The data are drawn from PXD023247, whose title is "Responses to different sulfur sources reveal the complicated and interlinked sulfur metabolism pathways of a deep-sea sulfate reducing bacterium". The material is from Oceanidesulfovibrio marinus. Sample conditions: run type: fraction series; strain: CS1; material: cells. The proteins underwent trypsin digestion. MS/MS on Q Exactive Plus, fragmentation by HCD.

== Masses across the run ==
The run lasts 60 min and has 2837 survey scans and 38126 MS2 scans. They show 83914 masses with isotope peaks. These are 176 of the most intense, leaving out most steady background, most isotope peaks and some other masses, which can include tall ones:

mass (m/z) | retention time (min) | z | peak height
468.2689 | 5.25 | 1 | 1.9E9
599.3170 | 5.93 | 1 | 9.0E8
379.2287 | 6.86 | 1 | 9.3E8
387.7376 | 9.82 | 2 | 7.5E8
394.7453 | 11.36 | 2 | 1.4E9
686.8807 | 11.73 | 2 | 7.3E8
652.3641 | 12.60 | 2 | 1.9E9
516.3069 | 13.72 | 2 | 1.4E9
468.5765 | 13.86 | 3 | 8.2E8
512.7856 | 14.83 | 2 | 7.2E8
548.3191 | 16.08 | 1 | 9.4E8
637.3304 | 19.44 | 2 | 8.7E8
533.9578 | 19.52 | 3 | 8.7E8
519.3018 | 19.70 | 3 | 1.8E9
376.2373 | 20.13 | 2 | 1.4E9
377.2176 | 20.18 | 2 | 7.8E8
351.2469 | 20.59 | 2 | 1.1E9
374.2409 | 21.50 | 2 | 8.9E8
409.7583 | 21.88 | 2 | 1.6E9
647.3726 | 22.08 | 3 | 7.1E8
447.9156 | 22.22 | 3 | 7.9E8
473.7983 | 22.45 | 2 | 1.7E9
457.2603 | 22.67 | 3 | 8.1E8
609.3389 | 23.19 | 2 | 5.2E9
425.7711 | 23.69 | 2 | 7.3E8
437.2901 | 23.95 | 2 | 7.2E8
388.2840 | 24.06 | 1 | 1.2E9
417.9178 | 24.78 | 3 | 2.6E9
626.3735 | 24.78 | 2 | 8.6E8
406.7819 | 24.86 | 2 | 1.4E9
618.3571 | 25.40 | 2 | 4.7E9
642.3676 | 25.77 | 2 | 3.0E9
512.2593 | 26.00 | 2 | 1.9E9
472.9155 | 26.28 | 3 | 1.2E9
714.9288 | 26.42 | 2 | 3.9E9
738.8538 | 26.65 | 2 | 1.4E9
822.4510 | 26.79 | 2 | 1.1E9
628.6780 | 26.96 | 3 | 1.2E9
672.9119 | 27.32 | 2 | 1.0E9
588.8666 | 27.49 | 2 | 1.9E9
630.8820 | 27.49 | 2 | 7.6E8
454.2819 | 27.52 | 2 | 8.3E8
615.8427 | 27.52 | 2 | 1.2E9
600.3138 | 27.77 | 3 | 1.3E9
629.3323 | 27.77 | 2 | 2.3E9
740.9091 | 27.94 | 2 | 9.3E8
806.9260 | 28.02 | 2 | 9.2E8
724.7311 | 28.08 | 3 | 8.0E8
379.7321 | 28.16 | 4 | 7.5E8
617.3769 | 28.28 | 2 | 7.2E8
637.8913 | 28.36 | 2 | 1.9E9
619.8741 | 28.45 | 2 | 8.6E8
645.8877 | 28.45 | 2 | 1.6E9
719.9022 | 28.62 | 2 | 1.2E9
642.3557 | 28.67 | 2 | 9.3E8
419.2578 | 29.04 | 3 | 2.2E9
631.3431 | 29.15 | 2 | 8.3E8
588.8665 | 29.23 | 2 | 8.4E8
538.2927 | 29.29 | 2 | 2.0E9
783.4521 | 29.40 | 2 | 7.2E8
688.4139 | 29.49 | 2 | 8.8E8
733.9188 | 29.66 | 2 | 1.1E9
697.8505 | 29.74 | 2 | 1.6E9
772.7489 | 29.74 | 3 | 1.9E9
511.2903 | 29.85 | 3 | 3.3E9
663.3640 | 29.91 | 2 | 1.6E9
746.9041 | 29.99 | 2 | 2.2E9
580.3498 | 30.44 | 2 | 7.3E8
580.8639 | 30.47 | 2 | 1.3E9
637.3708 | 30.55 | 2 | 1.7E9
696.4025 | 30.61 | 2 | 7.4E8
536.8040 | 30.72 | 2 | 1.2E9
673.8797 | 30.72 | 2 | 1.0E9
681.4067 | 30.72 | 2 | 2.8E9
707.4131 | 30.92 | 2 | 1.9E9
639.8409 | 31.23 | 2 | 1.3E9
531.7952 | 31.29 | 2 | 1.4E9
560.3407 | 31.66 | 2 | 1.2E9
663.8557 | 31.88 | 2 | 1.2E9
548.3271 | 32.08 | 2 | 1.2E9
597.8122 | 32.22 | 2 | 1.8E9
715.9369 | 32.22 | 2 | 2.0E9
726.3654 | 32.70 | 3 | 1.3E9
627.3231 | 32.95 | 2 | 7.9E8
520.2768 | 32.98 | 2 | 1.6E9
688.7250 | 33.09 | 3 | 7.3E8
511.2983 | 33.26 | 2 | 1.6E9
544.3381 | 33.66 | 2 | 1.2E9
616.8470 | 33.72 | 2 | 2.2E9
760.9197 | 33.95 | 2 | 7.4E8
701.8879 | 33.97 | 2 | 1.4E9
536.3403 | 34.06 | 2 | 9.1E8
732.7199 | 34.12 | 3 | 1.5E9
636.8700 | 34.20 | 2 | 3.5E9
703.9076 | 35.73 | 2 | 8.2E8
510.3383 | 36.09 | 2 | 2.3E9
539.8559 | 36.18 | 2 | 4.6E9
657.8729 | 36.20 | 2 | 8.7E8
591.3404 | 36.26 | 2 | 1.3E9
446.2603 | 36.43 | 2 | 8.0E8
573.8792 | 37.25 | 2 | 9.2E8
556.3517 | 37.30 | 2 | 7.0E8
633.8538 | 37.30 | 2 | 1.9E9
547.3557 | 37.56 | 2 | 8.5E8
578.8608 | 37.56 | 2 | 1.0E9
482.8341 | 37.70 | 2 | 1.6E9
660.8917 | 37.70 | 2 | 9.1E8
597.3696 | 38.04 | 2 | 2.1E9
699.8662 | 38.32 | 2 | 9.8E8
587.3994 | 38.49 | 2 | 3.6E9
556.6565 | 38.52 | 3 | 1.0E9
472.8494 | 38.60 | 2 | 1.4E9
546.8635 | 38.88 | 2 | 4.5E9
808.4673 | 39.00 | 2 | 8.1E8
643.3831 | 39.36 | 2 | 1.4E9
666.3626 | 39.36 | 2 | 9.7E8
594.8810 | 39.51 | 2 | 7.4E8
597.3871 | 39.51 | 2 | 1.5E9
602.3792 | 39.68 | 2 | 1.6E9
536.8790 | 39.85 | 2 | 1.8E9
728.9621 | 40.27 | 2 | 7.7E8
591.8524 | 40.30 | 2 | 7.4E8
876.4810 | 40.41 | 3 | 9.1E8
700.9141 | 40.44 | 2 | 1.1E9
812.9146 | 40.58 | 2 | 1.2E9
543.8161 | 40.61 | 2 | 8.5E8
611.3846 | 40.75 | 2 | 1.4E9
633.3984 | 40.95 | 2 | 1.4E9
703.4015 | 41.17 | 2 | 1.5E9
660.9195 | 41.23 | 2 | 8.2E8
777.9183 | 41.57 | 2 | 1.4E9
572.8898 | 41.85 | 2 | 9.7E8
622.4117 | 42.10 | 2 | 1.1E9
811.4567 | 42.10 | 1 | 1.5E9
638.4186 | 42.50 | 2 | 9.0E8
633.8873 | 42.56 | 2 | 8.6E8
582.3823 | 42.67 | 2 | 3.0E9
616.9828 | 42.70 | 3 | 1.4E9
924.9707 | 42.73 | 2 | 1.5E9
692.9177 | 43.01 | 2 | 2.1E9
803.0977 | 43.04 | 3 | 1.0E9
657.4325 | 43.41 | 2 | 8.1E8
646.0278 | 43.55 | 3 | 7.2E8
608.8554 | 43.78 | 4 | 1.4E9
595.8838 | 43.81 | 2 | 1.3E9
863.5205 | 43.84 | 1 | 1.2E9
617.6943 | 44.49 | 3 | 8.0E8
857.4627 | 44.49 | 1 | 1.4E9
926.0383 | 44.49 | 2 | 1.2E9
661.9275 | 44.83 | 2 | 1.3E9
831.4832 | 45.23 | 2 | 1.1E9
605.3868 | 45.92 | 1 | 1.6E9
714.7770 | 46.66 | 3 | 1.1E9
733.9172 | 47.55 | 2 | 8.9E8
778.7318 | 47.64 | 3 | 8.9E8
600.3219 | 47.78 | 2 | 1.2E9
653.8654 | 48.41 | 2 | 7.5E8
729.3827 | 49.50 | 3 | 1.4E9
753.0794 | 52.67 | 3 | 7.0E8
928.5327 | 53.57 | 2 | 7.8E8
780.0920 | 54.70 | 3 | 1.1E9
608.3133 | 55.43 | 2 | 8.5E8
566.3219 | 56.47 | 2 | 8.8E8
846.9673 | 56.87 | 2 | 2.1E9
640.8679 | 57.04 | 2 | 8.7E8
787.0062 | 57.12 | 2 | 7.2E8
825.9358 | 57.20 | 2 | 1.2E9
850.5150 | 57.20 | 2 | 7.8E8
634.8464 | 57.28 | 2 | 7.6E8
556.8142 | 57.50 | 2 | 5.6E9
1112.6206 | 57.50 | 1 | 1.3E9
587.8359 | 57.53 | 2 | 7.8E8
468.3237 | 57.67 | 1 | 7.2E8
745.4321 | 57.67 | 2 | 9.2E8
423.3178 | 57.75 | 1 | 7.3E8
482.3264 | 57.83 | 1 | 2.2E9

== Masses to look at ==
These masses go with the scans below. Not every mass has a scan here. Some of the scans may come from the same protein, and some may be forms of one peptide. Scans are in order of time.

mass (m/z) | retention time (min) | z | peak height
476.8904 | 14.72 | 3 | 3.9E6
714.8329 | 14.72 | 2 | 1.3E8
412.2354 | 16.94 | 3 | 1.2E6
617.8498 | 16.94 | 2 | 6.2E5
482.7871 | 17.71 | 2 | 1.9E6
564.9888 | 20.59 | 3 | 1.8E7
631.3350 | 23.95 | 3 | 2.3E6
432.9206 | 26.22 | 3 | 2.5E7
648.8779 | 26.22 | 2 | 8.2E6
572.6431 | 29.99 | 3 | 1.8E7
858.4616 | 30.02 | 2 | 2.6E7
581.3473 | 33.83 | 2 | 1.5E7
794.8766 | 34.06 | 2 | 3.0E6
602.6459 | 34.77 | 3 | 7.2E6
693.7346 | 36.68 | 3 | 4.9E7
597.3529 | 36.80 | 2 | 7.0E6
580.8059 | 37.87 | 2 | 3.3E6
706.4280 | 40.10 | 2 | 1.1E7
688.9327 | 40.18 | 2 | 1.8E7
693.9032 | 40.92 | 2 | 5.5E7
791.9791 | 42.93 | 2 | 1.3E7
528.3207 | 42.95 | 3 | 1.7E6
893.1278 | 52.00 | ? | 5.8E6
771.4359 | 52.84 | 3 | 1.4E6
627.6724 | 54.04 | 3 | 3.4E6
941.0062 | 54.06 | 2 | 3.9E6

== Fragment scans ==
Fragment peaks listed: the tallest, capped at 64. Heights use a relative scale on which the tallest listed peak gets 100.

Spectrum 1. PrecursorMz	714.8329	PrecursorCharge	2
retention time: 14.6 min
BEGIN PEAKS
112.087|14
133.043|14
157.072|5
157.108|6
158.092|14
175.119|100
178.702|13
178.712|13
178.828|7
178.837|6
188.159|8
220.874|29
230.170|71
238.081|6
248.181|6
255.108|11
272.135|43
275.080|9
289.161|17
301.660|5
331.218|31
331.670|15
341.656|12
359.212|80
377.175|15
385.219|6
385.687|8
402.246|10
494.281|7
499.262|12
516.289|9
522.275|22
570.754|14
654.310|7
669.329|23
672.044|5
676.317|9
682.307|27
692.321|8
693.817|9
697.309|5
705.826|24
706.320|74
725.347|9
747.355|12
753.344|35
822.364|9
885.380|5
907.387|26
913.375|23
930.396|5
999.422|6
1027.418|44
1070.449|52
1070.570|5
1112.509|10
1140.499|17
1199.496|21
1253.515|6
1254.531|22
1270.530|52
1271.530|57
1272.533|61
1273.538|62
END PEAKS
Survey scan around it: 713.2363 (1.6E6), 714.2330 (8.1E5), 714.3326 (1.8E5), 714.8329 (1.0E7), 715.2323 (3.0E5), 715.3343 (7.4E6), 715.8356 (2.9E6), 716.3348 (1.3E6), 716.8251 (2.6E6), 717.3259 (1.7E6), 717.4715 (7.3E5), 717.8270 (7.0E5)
Candidate sequences:
#1 [+229.1629]-EYC[+57.0215]AC[+57.0215]NINR, 99%
Peak identities: 112.087 [Imm-R-NH3], 133.043 [Imm-C(cam)], 157.108 [y1-H2O], 158.092 [y1-NH3], 175.119 [y1], 230.170 [cleaved tag], 272.135 [y2-NH3], 275.080 [internal-C[+57.0215]N], 289.161 [y2], 331.218 [a1], 359.212 [b1], 385.219 [y3-NH3], 402.246 [y3], 494.281 [a2], 499.262 [y4-NH3], 516.289 [y4], 522.275 [b2], 654.310 [a3], 676.317 [y5], 682.307 [b3], 705.826 [precursor-H2O 2+], 706.320 [precursor-NH3 2+], 725.347 [a4], 747.355 [y6], 753.344 [b4], 885.380 [a5], 907.387 [y7], 913.375 [b5], 999.422 [a6], 1027.418 [b6], 1070.449 [y8], 1112.509 [a7], 1140.499 [b7], 1254.531 [b8]

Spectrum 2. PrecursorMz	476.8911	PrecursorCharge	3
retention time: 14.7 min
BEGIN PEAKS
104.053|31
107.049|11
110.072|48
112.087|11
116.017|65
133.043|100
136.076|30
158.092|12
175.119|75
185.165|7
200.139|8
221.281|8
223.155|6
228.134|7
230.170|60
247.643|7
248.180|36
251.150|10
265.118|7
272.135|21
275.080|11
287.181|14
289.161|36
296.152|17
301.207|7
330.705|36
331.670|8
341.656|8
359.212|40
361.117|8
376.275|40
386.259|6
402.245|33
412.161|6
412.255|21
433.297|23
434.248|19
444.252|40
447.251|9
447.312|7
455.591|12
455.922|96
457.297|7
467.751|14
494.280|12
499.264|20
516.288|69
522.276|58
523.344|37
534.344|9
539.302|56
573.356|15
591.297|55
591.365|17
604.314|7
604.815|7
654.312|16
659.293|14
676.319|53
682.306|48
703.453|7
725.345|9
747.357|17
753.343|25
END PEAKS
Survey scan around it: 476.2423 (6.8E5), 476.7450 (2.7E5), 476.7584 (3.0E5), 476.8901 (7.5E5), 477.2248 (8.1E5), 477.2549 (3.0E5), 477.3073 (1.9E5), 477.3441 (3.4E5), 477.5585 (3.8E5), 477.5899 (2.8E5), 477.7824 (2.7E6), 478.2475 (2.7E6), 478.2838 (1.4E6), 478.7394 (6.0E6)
Same neutral mass as scan 1, in a different charge state and at about the same time. Recurring here: that scan's b3, b4, y1, y2, y3, y4, y5 and y6.
Candidate sequences:
#1 [+229.1629]-EYC[+57.0215]AC[+57.0215]NINR, 99%
Peak identities: 112.087 [Imm-R-NH3], 133.043 [Imm-C(cam)], 136.076 [Imm-Y], 158.092 [y1-NH3], 175.119 [y1], 230.170 [cleaved tag], 272.135 [y2-NH3], 289.161 [y2], 359.212 [b1], 402.245 [y3], 494.280 [a2], 499.264 [y4-NH3], 516.288 [y4], 522.276 [b2], 654.312 [a3], 659.293 [y5-NH3], 676.319 [y5], 682.306 [b3], 725.345 [a4], 747.357 [y6], 753.343 [b4]

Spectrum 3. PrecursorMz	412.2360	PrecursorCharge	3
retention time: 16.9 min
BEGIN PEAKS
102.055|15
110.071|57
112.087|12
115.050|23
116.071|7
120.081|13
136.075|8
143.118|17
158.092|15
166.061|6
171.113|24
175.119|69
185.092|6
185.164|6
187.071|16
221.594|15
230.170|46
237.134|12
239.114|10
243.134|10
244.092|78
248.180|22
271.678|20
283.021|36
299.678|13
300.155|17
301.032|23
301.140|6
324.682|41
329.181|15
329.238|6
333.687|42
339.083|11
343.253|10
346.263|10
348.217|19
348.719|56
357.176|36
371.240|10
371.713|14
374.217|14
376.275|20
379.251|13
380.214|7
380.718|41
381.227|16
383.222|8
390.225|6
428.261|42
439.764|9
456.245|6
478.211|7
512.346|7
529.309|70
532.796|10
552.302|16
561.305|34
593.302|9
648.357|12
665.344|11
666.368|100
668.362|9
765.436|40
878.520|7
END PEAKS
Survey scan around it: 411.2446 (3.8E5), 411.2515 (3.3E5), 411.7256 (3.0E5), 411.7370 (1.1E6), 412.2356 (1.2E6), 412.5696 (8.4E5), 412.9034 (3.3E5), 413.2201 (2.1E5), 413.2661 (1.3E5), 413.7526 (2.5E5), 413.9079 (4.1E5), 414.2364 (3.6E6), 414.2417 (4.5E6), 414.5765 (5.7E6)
Candidate sequences:
#1 LGGELVHTGPVR, 99%
Peak identities: 102.055 [Imm-E], 110.071 [Imm-H], 112.087 [Imm-R-NH3], 115.050 [internal-GG], 143.118 [a2], 158.092 [y1-NH3], 171.113 [b2], 175.119 [y1], 187.071 [internal-GE], 237.134 [internal-VH], 239.114 [internal-HT], 243.134 [internal-EL], 244.092 [internal-GGE], 300.155 [internal-GEL], 324.682 [y6-H2O 2+], 329.181 [a4], 333.687 [y6 2+], 357.176 [b4], 371.240 [y3], 374.217 [y7-H2O 2+], 383.222 [y7 2+], 428.261 [y4], 439.764 [y8 2+], 529.309 [y5], 532.796 [y10 2+], 552.302 [y11-H2O 2+], 561.305 [y11 2+], 648.357 [y6-H2O], 666.368 [y6], 765.436 [y7], 878.520 [y8]

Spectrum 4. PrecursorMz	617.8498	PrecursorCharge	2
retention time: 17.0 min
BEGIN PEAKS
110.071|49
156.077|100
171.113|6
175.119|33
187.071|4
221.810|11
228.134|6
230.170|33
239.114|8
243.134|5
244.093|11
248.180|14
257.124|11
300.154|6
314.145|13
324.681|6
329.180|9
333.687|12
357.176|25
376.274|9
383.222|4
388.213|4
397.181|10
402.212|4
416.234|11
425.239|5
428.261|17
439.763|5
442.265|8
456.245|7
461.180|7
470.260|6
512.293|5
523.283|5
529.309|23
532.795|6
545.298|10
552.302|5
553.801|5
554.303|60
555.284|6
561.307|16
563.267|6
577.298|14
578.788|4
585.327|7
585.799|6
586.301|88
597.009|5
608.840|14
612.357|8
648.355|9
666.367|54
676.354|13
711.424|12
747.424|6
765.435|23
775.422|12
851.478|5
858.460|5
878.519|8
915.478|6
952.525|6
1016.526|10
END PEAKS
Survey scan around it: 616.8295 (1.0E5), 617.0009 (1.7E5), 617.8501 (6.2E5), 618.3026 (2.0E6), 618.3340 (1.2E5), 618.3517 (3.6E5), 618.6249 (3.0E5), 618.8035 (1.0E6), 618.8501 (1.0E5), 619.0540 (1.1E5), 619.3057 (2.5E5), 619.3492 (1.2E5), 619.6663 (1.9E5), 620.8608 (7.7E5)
Same neutral mass as scan 3, at another charge and at about the same time. Shared peaks include that scan's y6, y6 2+, y7, y7 2+, y8, y8 2+, y10 2+ and y11 2+.
Candidate sequences:
#1 LGGELVHTGPVR, 99%
Peak identities: 110.071 [Imm-H], 171.113 [b2], 175.119 [y1], 228.134 [b3], 244.093 [internal-GGE], 300.154 [internal-GEL], 324.681 [y6-H2O 2+], 329.180 [a4], 333.687 [y6 2+], 357.176 [b4], 383.222 [y7 2+], 428.261 [y4], 439.763 [y8 2+], 442.265 [a5], 470.260 [b5], 529.309 [y5], 532.795 [y10 2+], 552.302 [y11-H2O 2+], 561.307 [y11 2+], 608.840 [precursor-H2O 2+], 648.355 [y6-H2O], 666.367 [y6], 747.424 [y7-H2O], 765.435 [y7], 878.519 [y8]

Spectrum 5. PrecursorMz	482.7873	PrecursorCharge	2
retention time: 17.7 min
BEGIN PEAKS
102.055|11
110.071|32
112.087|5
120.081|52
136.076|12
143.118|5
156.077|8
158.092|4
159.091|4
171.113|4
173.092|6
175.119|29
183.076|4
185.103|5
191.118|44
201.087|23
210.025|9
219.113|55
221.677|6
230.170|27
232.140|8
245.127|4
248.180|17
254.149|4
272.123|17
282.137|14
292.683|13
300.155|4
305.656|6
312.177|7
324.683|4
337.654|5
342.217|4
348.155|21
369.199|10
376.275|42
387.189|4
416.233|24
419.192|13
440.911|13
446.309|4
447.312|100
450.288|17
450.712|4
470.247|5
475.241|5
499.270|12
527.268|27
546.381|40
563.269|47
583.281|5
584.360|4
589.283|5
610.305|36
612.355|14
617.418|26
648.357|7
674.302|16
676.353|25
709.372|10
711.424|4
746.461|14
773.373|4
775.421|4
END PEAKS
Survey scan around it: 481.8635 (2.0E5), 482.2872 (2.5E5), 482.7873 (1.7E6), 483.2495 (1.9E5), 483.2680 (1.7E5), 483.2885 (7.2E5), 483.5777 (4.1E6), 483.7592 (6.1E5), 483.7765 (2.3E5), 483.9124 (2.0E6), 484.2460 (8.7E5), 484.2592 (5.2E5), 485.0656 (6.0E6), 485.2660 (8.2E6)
Candidate sequences:
#1 FAEAVAK[+229.1629], 95%
Peak identities: 102.055 [Imm-E], 120.081 [Imm-F], 143.118 [internal-AV-CO], 171.113 [internal-AV], 173.092 [internal-AE-CO], 183.076 [internal-AE-H2O], 191.118 [a2], 201.087 [internal-AE], 219.113 [b2], 230.170 [cleaved tag], 272.123 [internal-AEA], 300.155 [internal-EAV], 348.155 [b3], 376.275 [y1], 419.192 [b4], 447.312 [y2], 546.381 [y3], 617.418 [y4], 746.461 [y5]

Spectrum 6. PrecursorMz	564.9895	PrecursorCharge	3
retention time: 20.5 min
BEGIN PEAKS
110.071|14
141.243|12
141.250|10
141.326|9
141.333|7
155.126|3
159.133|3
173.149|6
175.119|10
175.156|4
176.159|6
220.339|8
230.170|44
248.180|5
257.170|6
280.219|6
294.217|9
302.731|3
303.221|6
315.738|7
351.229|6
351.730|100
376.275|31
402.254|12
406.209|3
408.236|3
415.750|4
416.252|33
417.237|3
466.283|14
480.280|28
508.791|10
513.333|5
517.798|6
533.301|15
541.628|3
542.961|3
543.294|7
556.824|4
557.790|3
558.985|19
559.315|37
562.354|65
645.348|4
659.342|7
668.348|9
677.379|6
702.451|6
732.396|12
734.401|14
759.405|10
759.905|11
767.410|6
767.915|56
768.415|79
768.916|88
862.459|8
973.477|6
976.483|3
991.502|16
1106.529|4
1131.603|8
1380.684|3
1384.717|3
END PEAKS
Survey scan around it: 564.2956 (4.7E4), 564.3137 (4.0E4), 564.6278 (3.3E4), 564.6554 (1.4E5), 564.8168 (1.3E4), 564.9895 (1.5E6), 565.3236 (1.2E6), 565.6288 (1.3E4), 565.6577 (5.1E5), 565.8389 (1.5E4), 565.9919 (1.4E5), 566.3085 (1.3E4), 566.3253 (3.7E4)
Candidate sequences:
#1 [+229.1629]-K[+229.1629]DEQGDWK[+229.1629], 99%
Peak identities: 230.170 [cleaved tag], 294.217 [b1 2+], 351.730 [b2 2+], 376.275 [y1], 416.252 [b3 2+], 480.280 [b4 2+], 508.791 [b5 2+], 557.790 [b6-NH3 2+], 558.985 [precursor-H2O 3+], 559.315 [precursor-NH3 3+], 562.354 [y2], 659.342 [b7 2+], 677.379 [y3], 702.451 [b2], 734.401 [y4], 862.459 [y5], 991.502 [y6], 1106.529 [y7], 1131.603 [b6]

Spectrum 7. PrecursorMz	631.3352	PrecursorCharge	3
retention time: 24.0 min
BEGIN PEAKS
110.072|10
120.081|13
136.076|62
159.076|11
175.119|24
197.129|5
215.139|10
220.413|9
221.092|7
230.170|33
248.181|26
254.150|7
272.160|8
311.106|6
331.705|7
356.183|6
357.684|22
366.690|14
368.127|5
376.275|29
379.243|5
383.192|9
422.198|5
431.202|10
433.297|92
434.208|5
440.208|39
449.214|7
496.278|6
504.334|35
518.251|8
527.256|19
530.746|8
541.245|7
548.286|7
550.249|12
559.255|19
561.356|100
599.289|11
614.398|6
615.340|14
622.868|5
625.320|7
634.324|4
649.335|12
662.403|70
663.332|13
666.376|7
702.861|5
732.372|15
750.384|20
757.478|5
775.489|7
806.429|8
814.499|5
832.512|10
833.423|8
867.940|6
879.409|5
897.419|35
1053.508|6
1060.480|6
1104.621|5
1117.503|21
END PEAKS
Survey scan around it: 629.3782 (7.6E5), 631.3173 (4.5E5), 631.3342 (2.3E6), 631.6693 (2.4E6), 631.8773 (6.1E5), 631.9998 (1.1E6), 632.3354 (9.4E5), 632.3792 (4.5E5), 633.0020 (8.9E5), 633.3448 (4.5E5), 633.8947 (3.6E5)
Candidate sequences:
#1 [+229.1629]-SSGSTTM[+15.9949]YGLTGAGK[+229.1629], 99%
Peak identities: 136.076 [Imm-Y], 159.076 [internal-TG], 197.129 [internal-LT-H2O], 215.139 [internal-LT], 221.092 [internal-YG], 230.170 [cleaved tag], 254.150 [internal-GLT-H2O], 272.160 [internal-GLT], 311.106 [internal-M[+15.9949]Y], 331.705 [y5 2+], 368.127 [internal-M[+15.9949]YG], 376.275 [y1], 379.243 [y6-H2O 2+], 433.297 [y2], 504.334 [y3], 548.286 [b4], 561.356 [y4], 649.335 [b5], 662.403 [y5], 732.372 [b6-H2O], 750.384 [b6], 757.478 [y6-H2O], 775.489 [y6], 814.499 [y7-H2O], 832.512 [y7], 833.423 [b7-CH4SO], 879.409 [b7-H2O], 897.419 [b7], 1053.508 [b9-CH4SO], 1060.480 [b8], 1117.503 [b9]

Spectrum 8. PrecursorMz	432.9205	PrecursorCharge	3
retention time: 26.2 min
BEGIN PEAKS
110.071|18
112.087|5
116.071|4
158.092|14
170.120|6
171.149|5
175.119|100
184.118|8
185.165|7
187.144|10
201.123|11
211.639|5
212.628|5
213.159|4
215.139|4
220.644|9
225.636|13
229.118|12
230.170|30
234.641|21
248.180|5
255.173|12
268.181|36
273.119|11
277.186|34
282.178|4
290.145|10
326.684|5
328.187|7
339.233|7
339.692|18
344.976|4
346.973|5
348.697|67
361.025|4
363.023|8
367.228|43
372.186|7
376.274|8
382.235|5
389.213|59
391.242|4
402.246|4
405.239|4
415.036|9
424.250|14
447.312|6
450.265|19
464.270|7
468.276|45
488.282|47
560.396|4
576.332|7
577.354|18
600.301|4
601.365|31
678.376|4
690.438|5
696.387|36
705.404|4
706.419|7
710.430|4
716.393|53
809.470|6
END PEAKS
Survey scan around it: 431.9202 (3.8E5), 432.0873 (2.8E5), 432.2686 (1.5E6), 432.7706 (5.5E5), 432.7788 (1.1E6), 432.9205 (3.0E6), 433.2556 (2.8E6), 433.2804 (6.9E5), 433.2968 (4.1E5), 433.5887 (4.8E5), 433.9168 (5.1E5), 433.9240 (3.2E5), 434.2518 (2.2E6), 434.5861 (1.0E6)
Candidate sequences:
#1 [+229.1629]-HTIDLVVDR, 99%
Peak identities: 110.071 [Imm-H], 112.087 [Imm-R-NH3], 158.092 [y1-NH3], 175.119 [y1], 184.118 [b1 2+], 185.165 [internal-LV-CO], 187.144 [internal-TI-CO], 201.123 [internal-ID-CO], 213.159 [internal-LV], 215.139 [internal-TI], 225.636 [b2-H2O 2+], 229.118 [internal-ID], 230.170 [cleaved tag], 234.641 [b2 2+], 273.119 [y2-NH3], 282.178 [b3-H2O 2+], 290.145 [y2], 328.187 [internal-DLV], 339.233 [a1], 339.692 [b4-H2O 2+], 348.697 [b4 2+], 367.228 [b1], 372.186 [y3-NH3], 389.213 [y3], 405.239 [b5 2+], 450.265 [b2-H2O], 468.276 [b2], 488.282 [y4], 601.365 [y5], 678.376 [b4-H2O], 696.387 [b4], 716.393 [y6], 809.470 [b5]

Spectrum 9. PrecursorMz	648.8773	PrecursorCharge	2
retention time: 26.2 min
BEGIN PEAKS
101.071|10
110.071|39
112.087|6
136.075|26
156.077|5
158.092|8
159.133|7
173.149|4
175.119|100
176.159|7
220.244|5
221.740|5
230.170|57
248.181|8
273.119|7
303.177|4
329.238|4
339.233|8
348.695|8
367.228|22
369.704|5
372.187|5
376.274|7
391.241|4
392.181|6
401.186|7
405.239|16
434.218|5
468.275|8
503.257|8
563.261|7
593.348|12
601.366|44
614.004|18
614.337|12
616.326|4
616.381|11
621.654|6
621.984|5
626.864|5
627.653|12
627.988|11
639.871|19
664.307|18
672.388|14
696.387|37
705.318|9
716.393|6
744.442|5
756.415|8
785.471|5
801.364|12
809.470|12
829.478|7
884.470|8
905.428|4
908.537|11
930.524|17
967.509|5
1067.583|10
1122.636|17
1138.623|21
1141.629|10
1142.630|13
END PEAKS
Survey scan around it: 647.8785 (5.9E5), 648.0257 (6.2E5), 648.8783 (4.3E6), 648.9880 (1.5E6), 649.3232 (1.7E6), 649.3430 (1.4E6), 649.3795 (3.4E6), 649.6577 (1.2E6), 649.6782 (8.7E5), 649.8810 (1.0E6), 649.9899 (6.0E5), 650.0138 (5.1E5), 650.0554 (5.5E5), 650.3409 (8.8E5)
Same neutral mass as scan 8, in a different charge state and at about the same time. Shared peaks include that scan's b2, b4, b4 2+, b5, b5 2+, y1, y5 and y6.
Candidate sequences:
#1 [+229.1629]-HTIDLVVDR, 99%
Peak identities: 110.071 [Imm-H], 112.087 [Imm-R-NH3], 158.092 [y1-NH3], 175.119 [y1], 230.170 [cleaved tag], 273.119 [y2-NH3], 339.233 [a1], 348.695 [b4 2+], 367.228 [b1], 372.187 [y3-NH3], 405.239 [b5 2+], 468.275 [b2], 601.366 [y5], 639.871 [precursor-H2O 2+], 696.387 [b4], 716.393 [y6], 809.470 [b5], 829.478 [y7], 908.537 [b6], 930.524 [y8], 1122.636 [b8]
Another precursor seems to contribute: [+229.1629]-VYTYQM[+15.9949]LHTEVC[+57.0215]R (3+), giving 434.218 [y3], 563.261 [y4], 593.348 [b3], 664.307 [y5], 756.415 [b4], 801.364 [y6], 884.470 [b5]

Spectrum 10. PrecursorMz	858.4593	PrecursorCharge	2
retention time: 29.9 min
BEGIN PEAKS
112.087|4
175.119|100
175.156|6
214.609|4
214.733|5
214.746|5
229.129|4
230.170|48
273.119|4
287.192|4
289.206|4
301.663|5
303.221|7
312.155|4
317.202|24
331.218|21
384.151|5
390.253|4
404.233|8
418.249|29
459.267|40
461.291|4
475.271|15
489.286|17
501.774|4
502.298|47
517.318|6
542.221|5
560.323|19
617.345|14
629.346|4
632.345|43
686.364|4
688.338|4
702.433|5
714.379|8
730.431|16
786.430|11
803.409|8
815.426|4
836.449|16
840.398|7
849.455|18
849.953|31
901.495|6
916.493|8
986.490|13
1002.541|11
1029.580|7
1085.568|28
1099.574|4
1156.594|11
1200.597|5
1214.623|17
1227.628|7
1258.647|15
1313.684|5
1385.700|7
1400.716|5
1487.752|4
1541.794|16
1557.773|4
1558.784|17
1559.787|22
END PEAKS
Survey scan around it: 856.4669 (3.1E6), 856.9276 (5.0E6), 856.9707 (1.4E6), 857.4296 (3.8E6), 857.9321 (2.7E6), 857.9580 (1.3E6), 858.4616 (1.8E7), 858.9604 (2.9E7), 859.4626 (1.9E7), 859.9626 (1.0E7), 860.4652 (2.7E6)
Candidate sequences:
#1 [+229.1629]-TSAAGIGNTPDVLDR, 99%
Peak identities: 112.087 [Imm-R-NH3], 175.119 [y1], 230.170 [cleaved tag], 273.119 [y2-NH3], 303.221 [a1], 312.155 [internal-PDV], 331.218 [b1], 390.253 [a2], 418.249 [b2], 461.291 [a3], 489.286 [b3], 502.298 [y4], 560.323 [b4], 617.345 [b5], 702.433 [a6], 714.379 [y6], 730.431 [b6], 815.426 [y7], 849.455 [precursor-H2O 2+], 849.953 [precursor-NH3 2+], 901.495 [b8], 986.490 [y9], 1002.541 [b9], 1156.594 [y11], 1214.623 [b11], 1227.628 [y12], 1313.684 [b12], 1385.700 [y14], 1541.794 [b14]

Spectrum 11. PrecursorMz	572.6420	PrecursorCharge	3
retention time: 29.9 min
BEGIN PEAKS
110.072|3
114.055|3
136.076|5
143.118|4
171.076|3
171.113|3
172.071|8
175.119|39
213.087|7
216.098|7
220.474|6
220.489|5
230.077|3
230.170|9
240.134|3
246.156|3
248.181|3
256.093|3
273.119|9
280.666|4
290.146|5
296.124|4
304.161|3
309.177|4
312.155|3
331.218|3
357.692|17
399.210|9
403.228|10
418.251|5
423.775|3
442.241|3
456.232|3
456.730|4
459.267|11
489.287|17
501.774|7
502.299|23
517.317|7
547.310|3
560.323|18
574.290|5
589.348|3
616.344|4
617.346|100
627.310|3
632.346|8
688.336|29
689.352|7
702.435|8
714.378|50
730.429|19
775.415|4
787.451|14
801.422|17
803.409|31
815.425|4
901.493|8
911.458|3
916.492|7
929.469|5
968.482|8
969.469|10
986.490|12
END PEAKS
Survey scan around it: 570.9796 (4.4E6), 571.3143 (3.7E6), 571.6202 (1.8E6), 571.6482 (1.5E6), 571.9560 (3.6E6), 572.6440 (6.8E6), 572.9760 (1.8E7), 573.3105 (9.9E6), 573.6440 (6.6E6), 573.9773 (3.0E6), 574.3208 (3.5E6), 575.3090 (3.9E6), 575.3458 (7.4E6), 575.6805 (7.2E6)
Same neutral mass as scan 10, at another charge and at about the same time. Shared peaks include scan 10's b5, b6, b8, y1, y4, y6, y7 and y9.
Candidate sequences:
#1 [+229.1629]-TSAAGIGNTPDVLDR, 99%
Peak identities: 143.118 [internal-GI-CO], 171.113 [internal-GI], 172.071 [internal-GN], 175.119 [y1], 213.087 [internal-PD], 216.098 [internal-NT], 230.170 [cleaved tag], 273.119 [y2-NH3], 290.146 [y2], 312.155 [internal-PDV], 331.218 [b1], 357.692 [y6 2+], 399.210 [y7-H2O 2+], 403.228 [y3], 418.251 [b2], 456.232 [y8-H2O 2+], 456.730 [y8-H2O 2+ M+1], 489.287 [b3], 502.299 [y4], 560.323 [b4], 589.348 [a5], 617.346 [b5], 702.435 [a6], 714.378 [y6], 730.429 [b6], 787.451 [b7], 815.425 [y7], 901.493 [b8], 911.458 [y8-H2O], 929.469 [y8], 968.482 [y9-H2O], 969.469 [y9-NH3], 986.490 [y9]

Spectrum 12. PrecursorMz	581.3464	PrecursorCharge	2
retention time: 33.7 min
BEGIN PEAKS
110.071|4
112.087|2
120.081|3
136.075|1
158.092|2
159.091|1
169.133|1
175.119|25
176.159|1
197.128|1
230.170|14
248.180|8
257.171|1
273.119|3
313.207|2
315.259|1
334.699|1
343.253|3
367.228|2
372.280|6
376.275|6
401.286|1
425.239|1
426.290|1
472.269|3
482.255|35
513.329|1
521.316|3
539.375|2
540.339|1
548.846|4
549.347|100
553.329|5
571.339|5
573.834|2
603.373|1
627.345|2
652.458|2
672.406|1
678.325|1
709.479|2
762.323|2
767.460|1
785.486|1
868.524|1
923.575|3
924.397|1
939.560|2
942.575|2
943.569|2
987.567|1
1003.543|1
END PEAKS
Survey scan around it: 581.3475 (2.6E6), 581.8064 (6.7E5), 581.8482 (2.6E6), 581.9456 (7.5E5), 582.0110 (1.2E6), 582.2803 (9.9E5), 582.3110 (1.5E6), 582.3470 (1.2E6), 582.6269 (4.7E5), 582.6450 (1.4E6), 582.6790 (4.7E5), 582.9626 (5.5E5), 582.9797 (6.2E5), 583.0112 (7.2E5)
Candidate sequences:
#1 [+229.1629]-M[+15.9949]IILGVDR, 90%
Peak identities: 112.087 [Imm-R-NH3], 158.092 [y1-NH3], 175.119 [y1], 230.170 [cleaved tag], 273.119 [y2-NH3], 426.290 [b2-CH4SO], 539.375 [b3-CH4SO], 549.347 [precursor-CH4SO 2+], 603.373 [b3], 652.458 [b4-CH4SO], 672.406 [y6], 709.479 [b5-CH4SO], 785.486 [y7], 923.575 [b7-CH4SO], 987.567 [b7]

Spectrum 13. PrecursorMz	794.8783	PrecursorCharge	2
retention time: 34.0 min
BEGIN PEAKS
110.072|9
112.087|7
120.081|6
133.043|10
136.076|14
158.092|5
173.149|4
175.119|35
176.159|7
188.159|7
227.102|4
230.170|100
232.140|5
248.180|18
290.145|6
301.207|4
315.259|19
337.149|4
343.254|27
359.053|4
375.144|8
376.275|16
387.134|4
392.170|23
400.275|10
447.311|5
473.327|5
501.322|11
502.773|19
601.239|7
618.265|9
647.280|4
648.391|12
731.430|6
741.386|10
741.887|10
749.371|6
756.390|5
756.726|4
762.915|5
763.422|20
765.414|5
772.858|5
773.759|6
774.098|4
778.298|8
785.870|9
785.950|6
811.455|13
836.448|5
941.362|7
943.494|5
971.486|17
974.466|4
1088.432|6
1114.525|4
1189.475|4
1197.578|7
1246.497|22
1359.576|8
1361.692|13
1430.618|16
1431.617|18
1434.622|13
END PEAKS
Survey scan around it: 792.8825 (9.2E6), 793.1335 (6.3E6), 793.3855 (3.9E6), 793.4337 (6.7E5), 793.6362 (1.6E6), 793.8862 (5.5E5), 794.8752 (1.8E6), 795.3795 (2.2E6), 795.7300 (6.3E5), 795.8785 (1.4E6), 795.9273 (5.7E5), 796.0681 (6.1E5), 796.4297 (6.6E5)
Candidate sequences:
#1 [+229.1629]-LGTFYC[+57.0215]PEC[+57.0215]GR, 99%
Peak identities: 112.087 [Imm-R-NH3], 120.081 [Imm-F], 133.043 [Imm-C(cam)], 136.076 [Imm-Y], 158.092 [y1-NH3], 175.119 [y1], 227.102 [internal-PE], 230.170 [cleaved tag], 232.140 [y2], 315.259 [a1], 343.254 [b1], 375.144 [y3-NH3], 387.134 [internal-C[+57.0215]PE], 392.170 [y3], 400.275 [b2], 473.327 [a3], 501.322 [b3], 601.239 [y5-NH3], 618.265 [y5], 648.391 [b4], 778.298 [y6], 785.870 [precursor-H2O 2+], 811.455 [b5], 941.362 [y7], 943.494 [a6], 971.486 [b6], 1088.432 [y8], 1189.475 [y9], 1197.578 [b8], 1246.497 [y10]

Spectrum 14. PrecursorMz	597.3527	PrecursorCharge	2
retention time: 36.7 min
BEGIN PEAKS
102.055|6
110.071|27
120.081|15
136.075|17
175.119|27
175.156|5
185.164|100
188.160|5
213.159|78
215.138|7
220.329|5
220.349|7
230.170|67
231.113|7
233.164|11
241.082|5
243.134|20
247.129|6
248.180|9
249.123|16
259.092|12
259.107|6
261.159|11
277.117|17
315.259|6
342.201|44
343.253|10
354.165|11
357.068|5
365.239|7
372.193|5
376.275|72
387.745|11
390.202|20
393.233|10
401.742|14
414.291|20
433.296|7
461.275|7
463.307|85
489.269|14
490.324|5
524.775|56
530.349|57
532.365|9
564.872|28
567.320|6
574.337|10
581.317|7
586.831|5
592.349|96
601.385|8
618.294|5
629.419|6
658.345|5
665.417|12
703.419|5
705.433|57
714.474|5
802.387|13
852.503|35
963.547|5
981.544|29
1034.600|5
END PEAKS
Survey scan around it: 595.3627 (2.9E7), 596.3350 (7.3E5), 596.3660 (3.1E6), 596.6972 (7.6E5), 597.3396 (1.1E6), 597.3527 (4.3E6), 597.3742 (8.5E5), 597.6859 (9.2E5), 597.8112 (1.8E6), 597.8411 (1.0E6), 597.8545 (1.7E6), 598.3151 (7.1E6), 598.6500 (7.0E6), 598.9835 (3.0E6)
Candidate sequences:
#1 VIEFLESK[+229.1629], 99%
Peak identities: 102.055 [Imm-E], 120.081 [Imm-F], 185.164 [a2], 213.159 [b2], 215.138 [internal-IE-CO], 230.170 [cleaved tag], 233.164 [internal-FL-CO], 243.134 [internal-IE], 249.123 [internal-EF-CO], 259.107 [internal-EF-H2O], 261.159 [internal-FL], 277.117 [internal-EF], 342.201 [b3], 372.193 [internal-IEF-H2O], 376.275 [y1], 390.202 [internal-IEF], 461.275 [a4], 463.307 [y2], 489.269 [b4], 574.337 [y3-H2O], 592.349 [y3], 705.433 [y4], 852.503 [y5], 981.544 [y6]

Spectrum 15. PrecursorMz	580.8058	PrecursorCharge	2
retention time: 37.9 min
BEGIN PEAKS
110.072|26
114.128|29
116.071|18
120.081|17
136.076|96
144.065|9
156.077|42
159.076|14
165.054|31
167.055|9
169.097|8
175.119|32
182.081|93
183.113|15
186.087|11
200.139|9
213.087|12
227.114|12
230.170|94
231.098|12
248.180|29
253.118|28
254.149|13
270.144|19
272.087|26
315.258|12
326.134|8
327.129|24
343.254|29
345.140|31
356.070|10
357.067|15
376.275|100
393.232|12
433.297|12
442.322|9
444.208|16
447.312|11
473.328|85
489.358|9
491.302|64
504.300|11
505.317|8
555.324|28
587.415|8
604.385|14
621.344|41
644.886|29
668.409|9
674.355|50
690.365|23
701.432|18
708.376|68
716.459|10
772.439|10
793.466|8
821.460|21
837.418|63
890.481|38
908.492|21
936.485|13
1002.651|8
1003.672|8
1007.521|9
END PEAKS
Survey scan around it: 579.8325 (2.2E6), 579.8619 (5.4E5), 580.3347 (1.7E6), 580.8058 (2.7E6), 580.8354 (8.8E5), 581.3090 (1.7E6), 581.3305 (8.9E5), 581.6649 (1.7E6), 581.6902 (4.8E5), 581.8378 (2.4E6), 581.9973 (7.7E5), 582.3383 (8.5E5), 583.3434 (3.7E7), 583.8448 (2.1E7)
Candidate sequences:
#1 [+229.1629]-YVESLSAY, 99%
Peak identities: 136.076 [Imm-Y], 182.081 [y1], 230.170 [cleaved tag], 253.118 [y2], 393.232 [b1], 621.344 [b3], 690.365 [b4-H2O], 708.376 [b4], 793.466 [a5], 821.460 [b5], 890.481 [b6-H2O], 908.492 [b6]

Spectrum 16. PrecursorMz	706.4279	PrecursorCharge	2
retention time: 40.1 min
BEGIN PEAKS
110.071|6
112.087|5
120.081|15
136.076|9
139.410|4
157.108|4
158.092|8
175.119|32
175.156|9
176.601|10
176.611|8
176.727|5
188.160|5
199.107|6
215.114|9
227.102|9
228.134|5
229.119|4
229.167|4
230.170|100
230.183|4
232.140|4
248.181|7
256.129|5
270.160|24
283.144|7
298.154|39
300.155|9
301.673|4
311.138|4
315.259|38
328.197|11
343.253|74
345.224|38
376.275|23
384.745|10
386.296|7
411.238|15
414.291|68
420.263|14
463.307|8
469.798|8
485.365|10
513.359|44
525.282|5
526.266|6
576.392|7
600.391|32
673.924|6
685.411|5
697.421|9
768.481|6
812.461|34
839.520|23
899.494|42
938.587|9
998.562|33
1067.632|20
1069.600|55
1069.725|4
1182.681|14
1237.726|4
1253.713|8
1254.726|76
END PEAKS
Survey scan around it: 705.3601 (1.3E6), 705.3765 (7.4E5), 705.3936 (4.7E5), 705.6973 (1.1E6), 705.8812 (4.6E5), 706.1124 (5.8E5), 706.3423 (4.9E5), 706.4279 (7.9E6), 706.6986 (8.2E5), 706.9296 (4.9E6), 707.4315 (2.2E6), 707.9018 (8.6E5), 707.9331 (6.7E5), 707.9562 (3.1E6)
Candidate sequences:
#1 [+229.1629]-LAVSPAAVELGR, 99%
Peak identities: 112.087 [Imm-R-NH3], 157.108 [y1-H2O], 158.092 [y1-NH3], 175.119 [y1], 215.114 [y2-NH3], 229.119 [internal-VE], 230.170 [cleaved tag], 232.140 [y2], 256.129 [internal-SPA], 300.155 [internal-AVE], 315.259 [a1], 328.197 [y3-NH3], 343.253 [b1], 345.224 [y3], 386.296 [a2], 414.291 [b2], 485.365 [a3], 513.359 [b3], 600.391 [b4], 697.421 [precursor-H2O 2+], 768.481 [b6], 812.461 [y8], 839.520 [b7], 899.494 [y9], 938.587 [b8], 998.562 [y10], 1067.632 [b9], 1069.600 [y11], 1237.726 [b11]

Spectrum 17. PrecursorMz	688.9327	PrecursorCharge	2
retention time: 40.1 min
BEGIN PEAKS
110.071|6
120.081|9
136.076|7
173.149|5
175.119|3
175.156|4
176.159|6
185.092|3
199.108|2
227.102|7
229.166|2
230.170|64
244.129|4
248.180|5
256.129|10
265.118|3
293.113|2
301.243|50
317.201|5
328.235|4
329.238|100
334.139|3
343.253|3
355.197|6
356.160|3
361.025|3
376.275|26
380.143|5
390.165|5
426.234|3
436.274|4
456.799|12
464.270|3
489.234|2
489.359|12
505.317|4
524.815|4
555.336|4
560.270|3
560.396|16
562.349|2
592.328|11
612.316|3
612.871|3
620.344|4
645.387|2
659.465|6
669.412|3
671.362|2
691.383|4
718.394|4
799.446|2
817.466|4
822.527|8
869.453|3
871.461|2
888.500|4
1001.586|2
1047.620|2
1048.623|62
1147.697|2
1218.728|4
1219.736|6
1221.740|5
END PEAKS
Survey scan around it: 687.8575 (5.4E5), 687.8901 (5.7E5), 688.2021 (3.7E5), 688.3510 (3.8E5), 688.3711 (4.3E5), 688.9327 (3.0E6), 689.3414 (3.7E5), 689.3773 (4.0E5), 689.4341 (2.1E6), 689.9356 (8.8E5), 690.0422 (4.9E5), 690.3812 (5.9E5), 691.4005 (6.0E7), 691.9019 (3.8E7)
Candidate sequences:
#1 [+229.1629]-VPEYVALK[+229.1629], 99%
Peak identities: 136.076 [Imm-Y], 199.108 [internal-PE-CO], 227.102 [internal-PE], 230.170 [cleaved tag], 265.118 [internal-EY-CO], 293.113 [internal-EY], 301.243 [a1], 329.238 [b1], 376.275 [y1], 390.165 [internal-PEY], 489.234 [internal-PEYV], 489.359 [y2], 524.815 [y7 2+], 555.336 [b3], 560.270 [internal-PEYVA], 560.396 [y3], 659.465 [y4], 718.394 [b4], 799.446 [b5-H2O], 817.466 [b5], 822.527 [y5], 888.500 [b6], 1001.586 [b7], 1048.623 [y7]

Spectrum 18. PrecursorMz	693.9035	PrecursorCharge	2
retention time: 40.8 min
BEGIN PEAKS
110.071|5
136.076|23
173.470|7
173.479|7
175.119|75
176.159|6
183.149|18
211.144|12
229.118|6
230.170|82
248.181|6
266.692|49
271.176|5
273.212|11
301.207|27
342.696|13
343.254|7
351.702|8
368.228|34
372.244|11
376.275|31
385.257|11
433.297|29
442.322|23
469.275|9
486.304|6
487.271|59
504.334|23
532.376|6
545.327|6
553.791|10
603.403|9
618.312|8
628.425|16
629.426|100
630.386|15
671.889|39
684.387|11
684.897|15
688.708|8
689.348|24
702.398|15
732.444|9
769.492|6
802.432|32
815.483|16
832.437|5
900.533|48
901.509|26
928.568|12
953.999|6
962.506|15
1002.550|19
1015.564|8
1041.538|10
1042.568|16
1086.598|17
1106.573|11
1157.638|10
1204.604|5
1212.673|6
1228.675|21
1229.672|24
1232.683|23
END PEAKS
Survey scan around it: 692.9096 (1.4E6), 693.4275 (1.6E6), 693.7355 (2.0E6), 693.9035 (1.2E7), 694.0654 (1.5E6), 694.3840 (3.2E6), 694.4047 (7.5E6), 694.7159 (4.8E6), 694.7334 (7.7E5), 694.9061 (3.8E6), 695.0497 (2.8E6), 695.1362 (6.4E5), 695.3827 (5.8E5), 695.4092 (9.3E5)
Candidate sequences:
#1 [+229.1629]-AADMALVTPLR, 99%
Peak identities: 175.119 [y1], 230.170 [cleaved tag], 271.176 [y2-NH3], 273.212 [a1], 301.207 [b1], 368.228 [y3-NH3], 372.244 [b2], 385.257 [y3], 469.275 [y4-NH3], 486.304 [y4], 487.271 [b3], 618.312 [b4], 684.897 [precursor-H2O 2+], 689.348 [b5], 769.492 [y7], 802.432 [b6], 900.533 [y8], 901.509 [b7], 1002.550 [b8], 1015.564 [y9], 1086.598 [y10]

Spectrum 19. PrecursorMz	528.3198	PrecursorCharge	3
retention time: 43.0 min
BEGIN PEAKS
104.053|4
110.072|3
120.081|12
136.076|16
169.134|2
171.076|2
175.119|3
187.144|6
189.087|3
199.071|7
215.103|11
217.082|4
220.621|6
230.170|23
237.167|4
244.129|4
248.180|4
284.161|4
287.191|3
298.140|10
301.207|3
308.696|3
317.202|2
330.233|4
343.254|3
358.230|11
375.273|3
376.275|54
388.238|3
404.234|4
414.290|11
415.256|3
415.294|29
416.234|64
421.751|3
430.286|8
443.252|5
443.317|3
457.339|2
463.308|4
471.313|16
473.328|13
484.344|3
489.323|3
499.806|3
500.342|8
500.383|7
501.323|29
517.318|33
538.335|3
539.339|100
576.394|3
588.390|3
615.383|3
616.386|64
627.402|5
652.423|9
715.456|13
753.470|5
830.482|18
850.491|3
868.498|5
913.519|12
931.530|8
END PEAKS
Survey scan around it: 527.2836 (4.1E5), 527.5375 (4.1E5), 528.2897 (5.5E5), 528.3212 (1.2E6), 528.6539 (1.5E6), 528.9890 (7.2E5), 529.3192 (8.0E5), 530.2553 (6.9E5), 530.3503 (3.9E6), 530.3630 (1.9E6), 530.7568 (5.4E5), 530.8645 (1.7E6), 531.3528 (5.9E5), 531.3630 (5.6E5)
Candidate sequences:
#1 [+229.1629]-SSLVVDTLYK[+229.1629], 99%
Peak identities: 136.076 [Imm-Y], 189.087 [internal-DT-CO], 199.071 [internal-DT-H2O], 215.103 [internal-VD], 217.082 [internal-DT], 230.170 [cleaved tag], 317.202 [b1], 376.275 [y1], 404.234 [b2], 489.323 [a3], 517.318 [b3], 539.339 [y2], 588.390 [a4], 616.386 [b4], 652.423 [y3], 715.456 [b5], 753.470 [y4], 830.482 [b6], 850.491 [y5-H2O], 868.498 [y5], 913.519 [b7-H2O], 931.530 [b7]

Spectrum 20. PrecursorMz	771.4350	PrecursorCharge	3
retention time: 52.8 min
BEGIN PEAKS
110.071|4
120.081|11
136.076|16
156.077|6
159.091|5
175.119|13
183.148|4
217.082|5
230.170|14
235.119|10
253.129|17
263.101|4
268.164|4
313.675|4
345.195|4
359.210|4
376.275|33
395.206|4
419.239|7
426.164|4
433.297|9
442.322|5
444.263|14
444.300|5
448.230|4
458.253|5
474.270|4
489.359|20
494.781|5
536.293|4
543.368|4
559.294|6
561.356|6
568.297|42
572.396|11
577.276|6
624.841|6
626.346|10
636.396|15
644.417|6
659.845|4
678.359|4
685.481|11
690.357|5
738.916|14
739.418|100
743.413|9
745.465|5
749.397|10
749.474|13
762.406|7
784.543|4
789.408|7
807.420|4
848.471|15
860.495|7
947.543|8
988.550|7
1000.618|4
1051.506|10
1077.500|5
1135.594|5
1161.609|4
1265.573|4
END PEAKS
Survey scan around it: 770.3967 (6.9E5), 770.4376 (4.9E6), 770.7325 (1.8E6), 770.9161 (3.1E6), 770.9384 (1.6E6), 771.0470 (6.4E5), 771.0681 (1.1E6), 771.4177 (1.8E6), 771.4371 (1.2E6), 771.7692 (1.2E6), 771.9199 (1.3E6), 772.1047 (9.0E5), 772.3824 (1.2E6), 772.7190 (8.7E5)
Candidate sequences:
#1 [+229.1629]-VITTTDQM[+15.9949]LSEVIM[+15.9949]LK[+229.1629], 99%
Peak identities: 230.170 [cleaved tag], 376.275 [y1], 442.322 [b2], 489.359 [y2], 543.368 [b3], 572.396 [y3-CH4SO], 636.396 [y3], 644.417 [b4], 685.481 [y4-CH4SO], 745.465 [b5], 749.474 [y4], 784.543 [y5-CH4SO], 860.495 [b6], 988.550 [b7], 1000.618 [y7-CH4SO], 1135.594 [b8]

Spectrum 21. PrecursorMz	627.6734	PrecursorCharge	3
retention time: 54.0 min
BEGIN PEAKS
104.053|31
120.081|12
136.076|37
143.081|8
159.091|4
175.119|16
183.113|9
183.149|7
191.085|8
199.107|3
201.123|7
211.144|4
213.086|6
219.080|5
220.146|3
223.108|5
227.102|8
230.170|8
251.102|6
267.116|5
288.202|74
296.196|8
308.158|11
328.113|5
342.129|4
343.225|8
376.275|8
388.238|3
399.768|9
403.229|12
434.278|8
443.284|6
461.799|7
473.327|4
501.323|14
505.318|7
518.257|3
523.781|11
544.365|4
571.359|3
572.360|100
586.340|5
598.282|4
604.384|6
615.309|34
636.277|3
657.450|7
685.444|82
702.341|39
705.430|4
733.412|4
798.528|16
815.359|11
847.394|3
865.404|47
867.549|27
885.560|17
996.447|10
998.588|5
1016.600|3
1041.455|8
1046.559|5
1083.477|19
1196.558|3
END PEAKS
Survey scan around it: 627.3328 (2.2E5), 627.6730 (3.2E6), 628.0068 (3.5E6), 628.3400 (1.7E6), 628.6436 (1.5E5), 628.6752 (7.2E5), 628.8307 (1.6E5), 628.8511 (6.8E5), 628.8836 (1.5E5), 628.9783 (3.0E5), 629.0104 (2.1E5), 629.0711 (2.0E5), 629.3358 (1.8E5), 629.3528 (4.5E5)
Candidate sequences:
#1 [+229.1629]-TGLAILSMYSPDDLR, 99%
Peak identities: 104.053 [Imm-M], 136.076 [Imm-Y], 175.119 [y1], 183.113 [internal-LS-H2O], 191.085 [internal-SM-CO], 201.123 [internal-LS], 213.086 [internal-PD], 219.080 [internal-SM], 223.108 [internal-YS-CO], 230.170 [cleaved tag], 251.102 [internal-YS], 288.202 [y2], 308.158 [y5 2+], 328.113 [internal-PDD], 388.238 [b2], 403.229 [y3], 473.327 [a3], 501.323 [b3], 518.257 [y4], 544.365 [a4], 572.360 [b4], 598.282 [y5-NH3], 615.309 [y5], 657.450 [a5], 685.444 [b5], 702.341 [y6], 798.528 [b6], 847.394 [y7-H2O], 865.404 [y7], 867.549 [b7-H2O], 885.560 [b7], 996.447 [y8], 998.588 [b8-H2O], 1016.600 [b8], 1083.477 [y9], 1196.558 [y10]

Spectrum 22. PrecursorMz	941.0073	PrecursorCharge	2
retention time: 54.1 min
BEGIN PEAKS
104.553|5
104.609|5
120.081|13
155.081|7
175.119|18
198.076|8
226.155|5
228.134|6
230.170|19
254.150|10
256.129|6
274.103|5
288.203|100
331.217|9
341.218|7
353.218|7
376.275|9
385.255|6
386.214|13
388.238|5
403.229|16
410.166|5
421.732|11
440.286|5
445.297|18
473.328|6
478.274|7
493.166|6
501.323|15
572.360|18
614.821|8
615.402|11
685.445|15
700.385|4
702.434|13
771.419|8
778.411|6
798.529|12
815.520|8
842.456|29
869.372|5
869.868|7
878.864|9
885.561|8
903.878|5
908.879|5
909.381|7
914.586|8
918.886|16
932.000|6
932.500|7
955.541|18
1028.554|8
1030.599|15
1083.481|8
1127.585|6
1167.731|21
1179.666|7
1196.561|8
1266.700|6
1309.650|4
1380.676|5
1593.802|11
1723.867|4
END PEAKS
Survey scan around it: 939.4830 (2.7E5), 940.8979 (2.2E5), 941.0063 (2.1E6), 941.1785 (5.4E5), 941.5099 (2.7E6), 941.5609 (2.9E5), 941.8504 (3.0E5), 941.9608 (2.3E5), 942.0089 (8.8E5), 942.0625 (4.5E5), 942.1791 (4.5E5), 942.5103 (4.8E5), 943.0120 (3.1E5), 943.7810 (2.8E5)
Same neutral mass as scan 21, at another charge and at about the same time. Recurring here: that scan's b5, b6, b7, y1, y2, y3, y9 and y10.
Candidate sequences:
#1 [+229.1629]-TGLAILSMYSPDDLR, 99%
Peak identities: 175.119 [y1], 230.170 [cleaved tag], 288.203 [y2], 331.217 [b1], 388.238 [b2], 403.229 [y3], 473.328 [a3], 501.323 [b3], 572.360 [b4], 685.445 [b5], 798.529 [b6], 885.561 [b7], 932.000 [precursor-H2O 2+], 932.500 [precursor-H2O 2+ M+1], 1083.481 [y9], 1179.666 [b9], 1196.561 [y10], 1266.700 [b10], 1309.650 [y11], 1380.676 [y12], 1593.802 [b13]

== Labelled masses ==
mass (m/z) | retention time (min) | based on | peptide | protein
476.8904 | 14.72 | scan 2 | [+229.1629]-EYC[+57.0215]AC[+57.0215]NINR | Glucosylglycerol-phosphate synthase (A0A6P1ZLR7)
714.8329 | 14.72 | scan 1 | [+229.1629]-EYC[+57.0215]AC[+57.0215]NINR | Glucosylglycerol-phosphate synthase (A0A6P1ZLR7)
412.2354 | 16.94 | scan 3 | LGGELVHTGPVR | uvrA
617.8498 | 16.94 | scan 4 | LGGELVHTGPVR | uvrA
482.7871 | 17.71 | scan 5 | FAEAVAK[+229.1629] | Glucosylglycerol-phosphate synthase (A0A6P1ZLR7)
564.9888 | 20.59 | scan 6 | [+229.1629]-K[+229.1629]DEQGDWK[+229.1629] | Glucosylglycerol-phosphate synthase (A0A6P1ZLR7)
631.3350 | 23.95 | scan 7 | [+229.1629]-SSGSTTM[+15.9949]YGLTGAGK[+229.1629] | Dissimilatory sulfite reductase-asociated protein DsvD (A0A6P1ZJF5)
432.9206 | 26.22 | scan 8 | [+229.1629]-HTIDLVVDR | uvrA
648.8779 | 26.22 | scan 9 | [+229.1629]-HTIDLVVDR | uvrA
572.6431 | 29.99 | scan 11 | [+229.1629]-TSAAGIGNTPDVLDR | Flagellar hook protein FlgE (A0A6P1ZQF5)
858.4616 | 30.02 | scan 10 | [+229.1629]-TSAAGIGNTPDVLDR | Flagellar hook protein FlgE (A0A6P1ZQF5)
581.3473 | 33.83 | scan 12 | [+229.1629]-M[+15.9949]IILGVDR | Glucosylglycerol-phosphate synthase (A0A6P1ZLR7)
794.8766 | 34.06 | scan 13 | [+229.1629]-LGTFYC[+57.0215]PEC[+57.0215]GR | uvrA
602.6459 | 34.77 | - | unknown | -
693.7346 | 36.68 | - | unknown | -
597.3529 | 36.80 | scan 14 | VIEFLESK[+229.1629] | Dissimilatory sulfite reductase-asociated protein DsvD (A0A6P1ZJF5)
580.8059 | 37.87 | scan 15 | [+229.1629]-YVESLSAY | uvrA
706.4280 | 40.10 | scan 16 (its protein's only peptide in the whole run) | [+229.1629]-LAVSPAAVELGR | Phage Mu protein F like protein (A0ABX6NE38) (rests on one peptide)
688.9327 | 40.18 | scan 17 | [+229.1629]-VPEYVALK[+229.1629] | Glucosylglycerol-phosphate synthase (A0A6P1ZLR7)
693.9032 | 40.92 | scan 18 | [+229.1629]-AADMALVTPLR | Glucosylglycerol-phosphate synthase (A0A6P1ZLR7)
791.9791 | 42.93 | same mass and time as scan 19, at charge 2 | [+229.1629]-SSLVVDTLYK[+229.1629] | uvrA
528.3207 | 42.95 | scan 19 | [+229.1629]-SSLVVDTLYK[+229.1629] | uvrA
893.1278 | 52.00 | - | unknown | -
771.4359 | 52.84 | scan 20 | [+229.1629]-VITTTDQM[+15.9949]LSEVIM[+15.9949]LK[+229.1629] | Flagellar hook protein FlgE (A0A6P1ZQF5)
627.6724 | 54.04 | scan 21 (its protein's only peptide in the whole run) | [+229.1629]-TGLAILSMYSPDDLR | ruvA (rests on one peptide)
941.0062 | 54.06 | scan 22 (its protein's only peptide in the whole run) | [+229.1629]-TGLAILSMYSPDDLR | ruvA (rests on one peptide)

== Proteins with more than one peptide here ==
- Scans 1, 2, 5, 6, 12, 17 and 18: 6 peptides of Glucosylglycerol-phosphate synthase (DQK91_06825, A0A6P1ZLR7). These scans cover residues 19-26, 126-132, 274-281, 322-329, 369-379 and 388-396 of its 504 residues.
- Scans 3, 4, 8, 9, 13, 15 and 19: 5 peptides of UvrABC system protein A (uvrA, A0ABX6NF69). These scans cover residues 55-62, 117-127, 200-208, 549-560 and 630-639 of its 927 residues.
- Scans 7 and 14: 2 peptides of Dissimilatory sulfite reductase-asociated protein DsvD (DQK91_03405, A0A6P1ZJF5). These scans cover residues 8-15 and 55-69 of its 73 residues.
- Scans 10, 11 and 20: 2 peptides of Flagellar hook protein FlgE (DQK91_02065, A0A6P1ZQF5). These scans cover residues 399-413 and 549-564 of its 565 residues.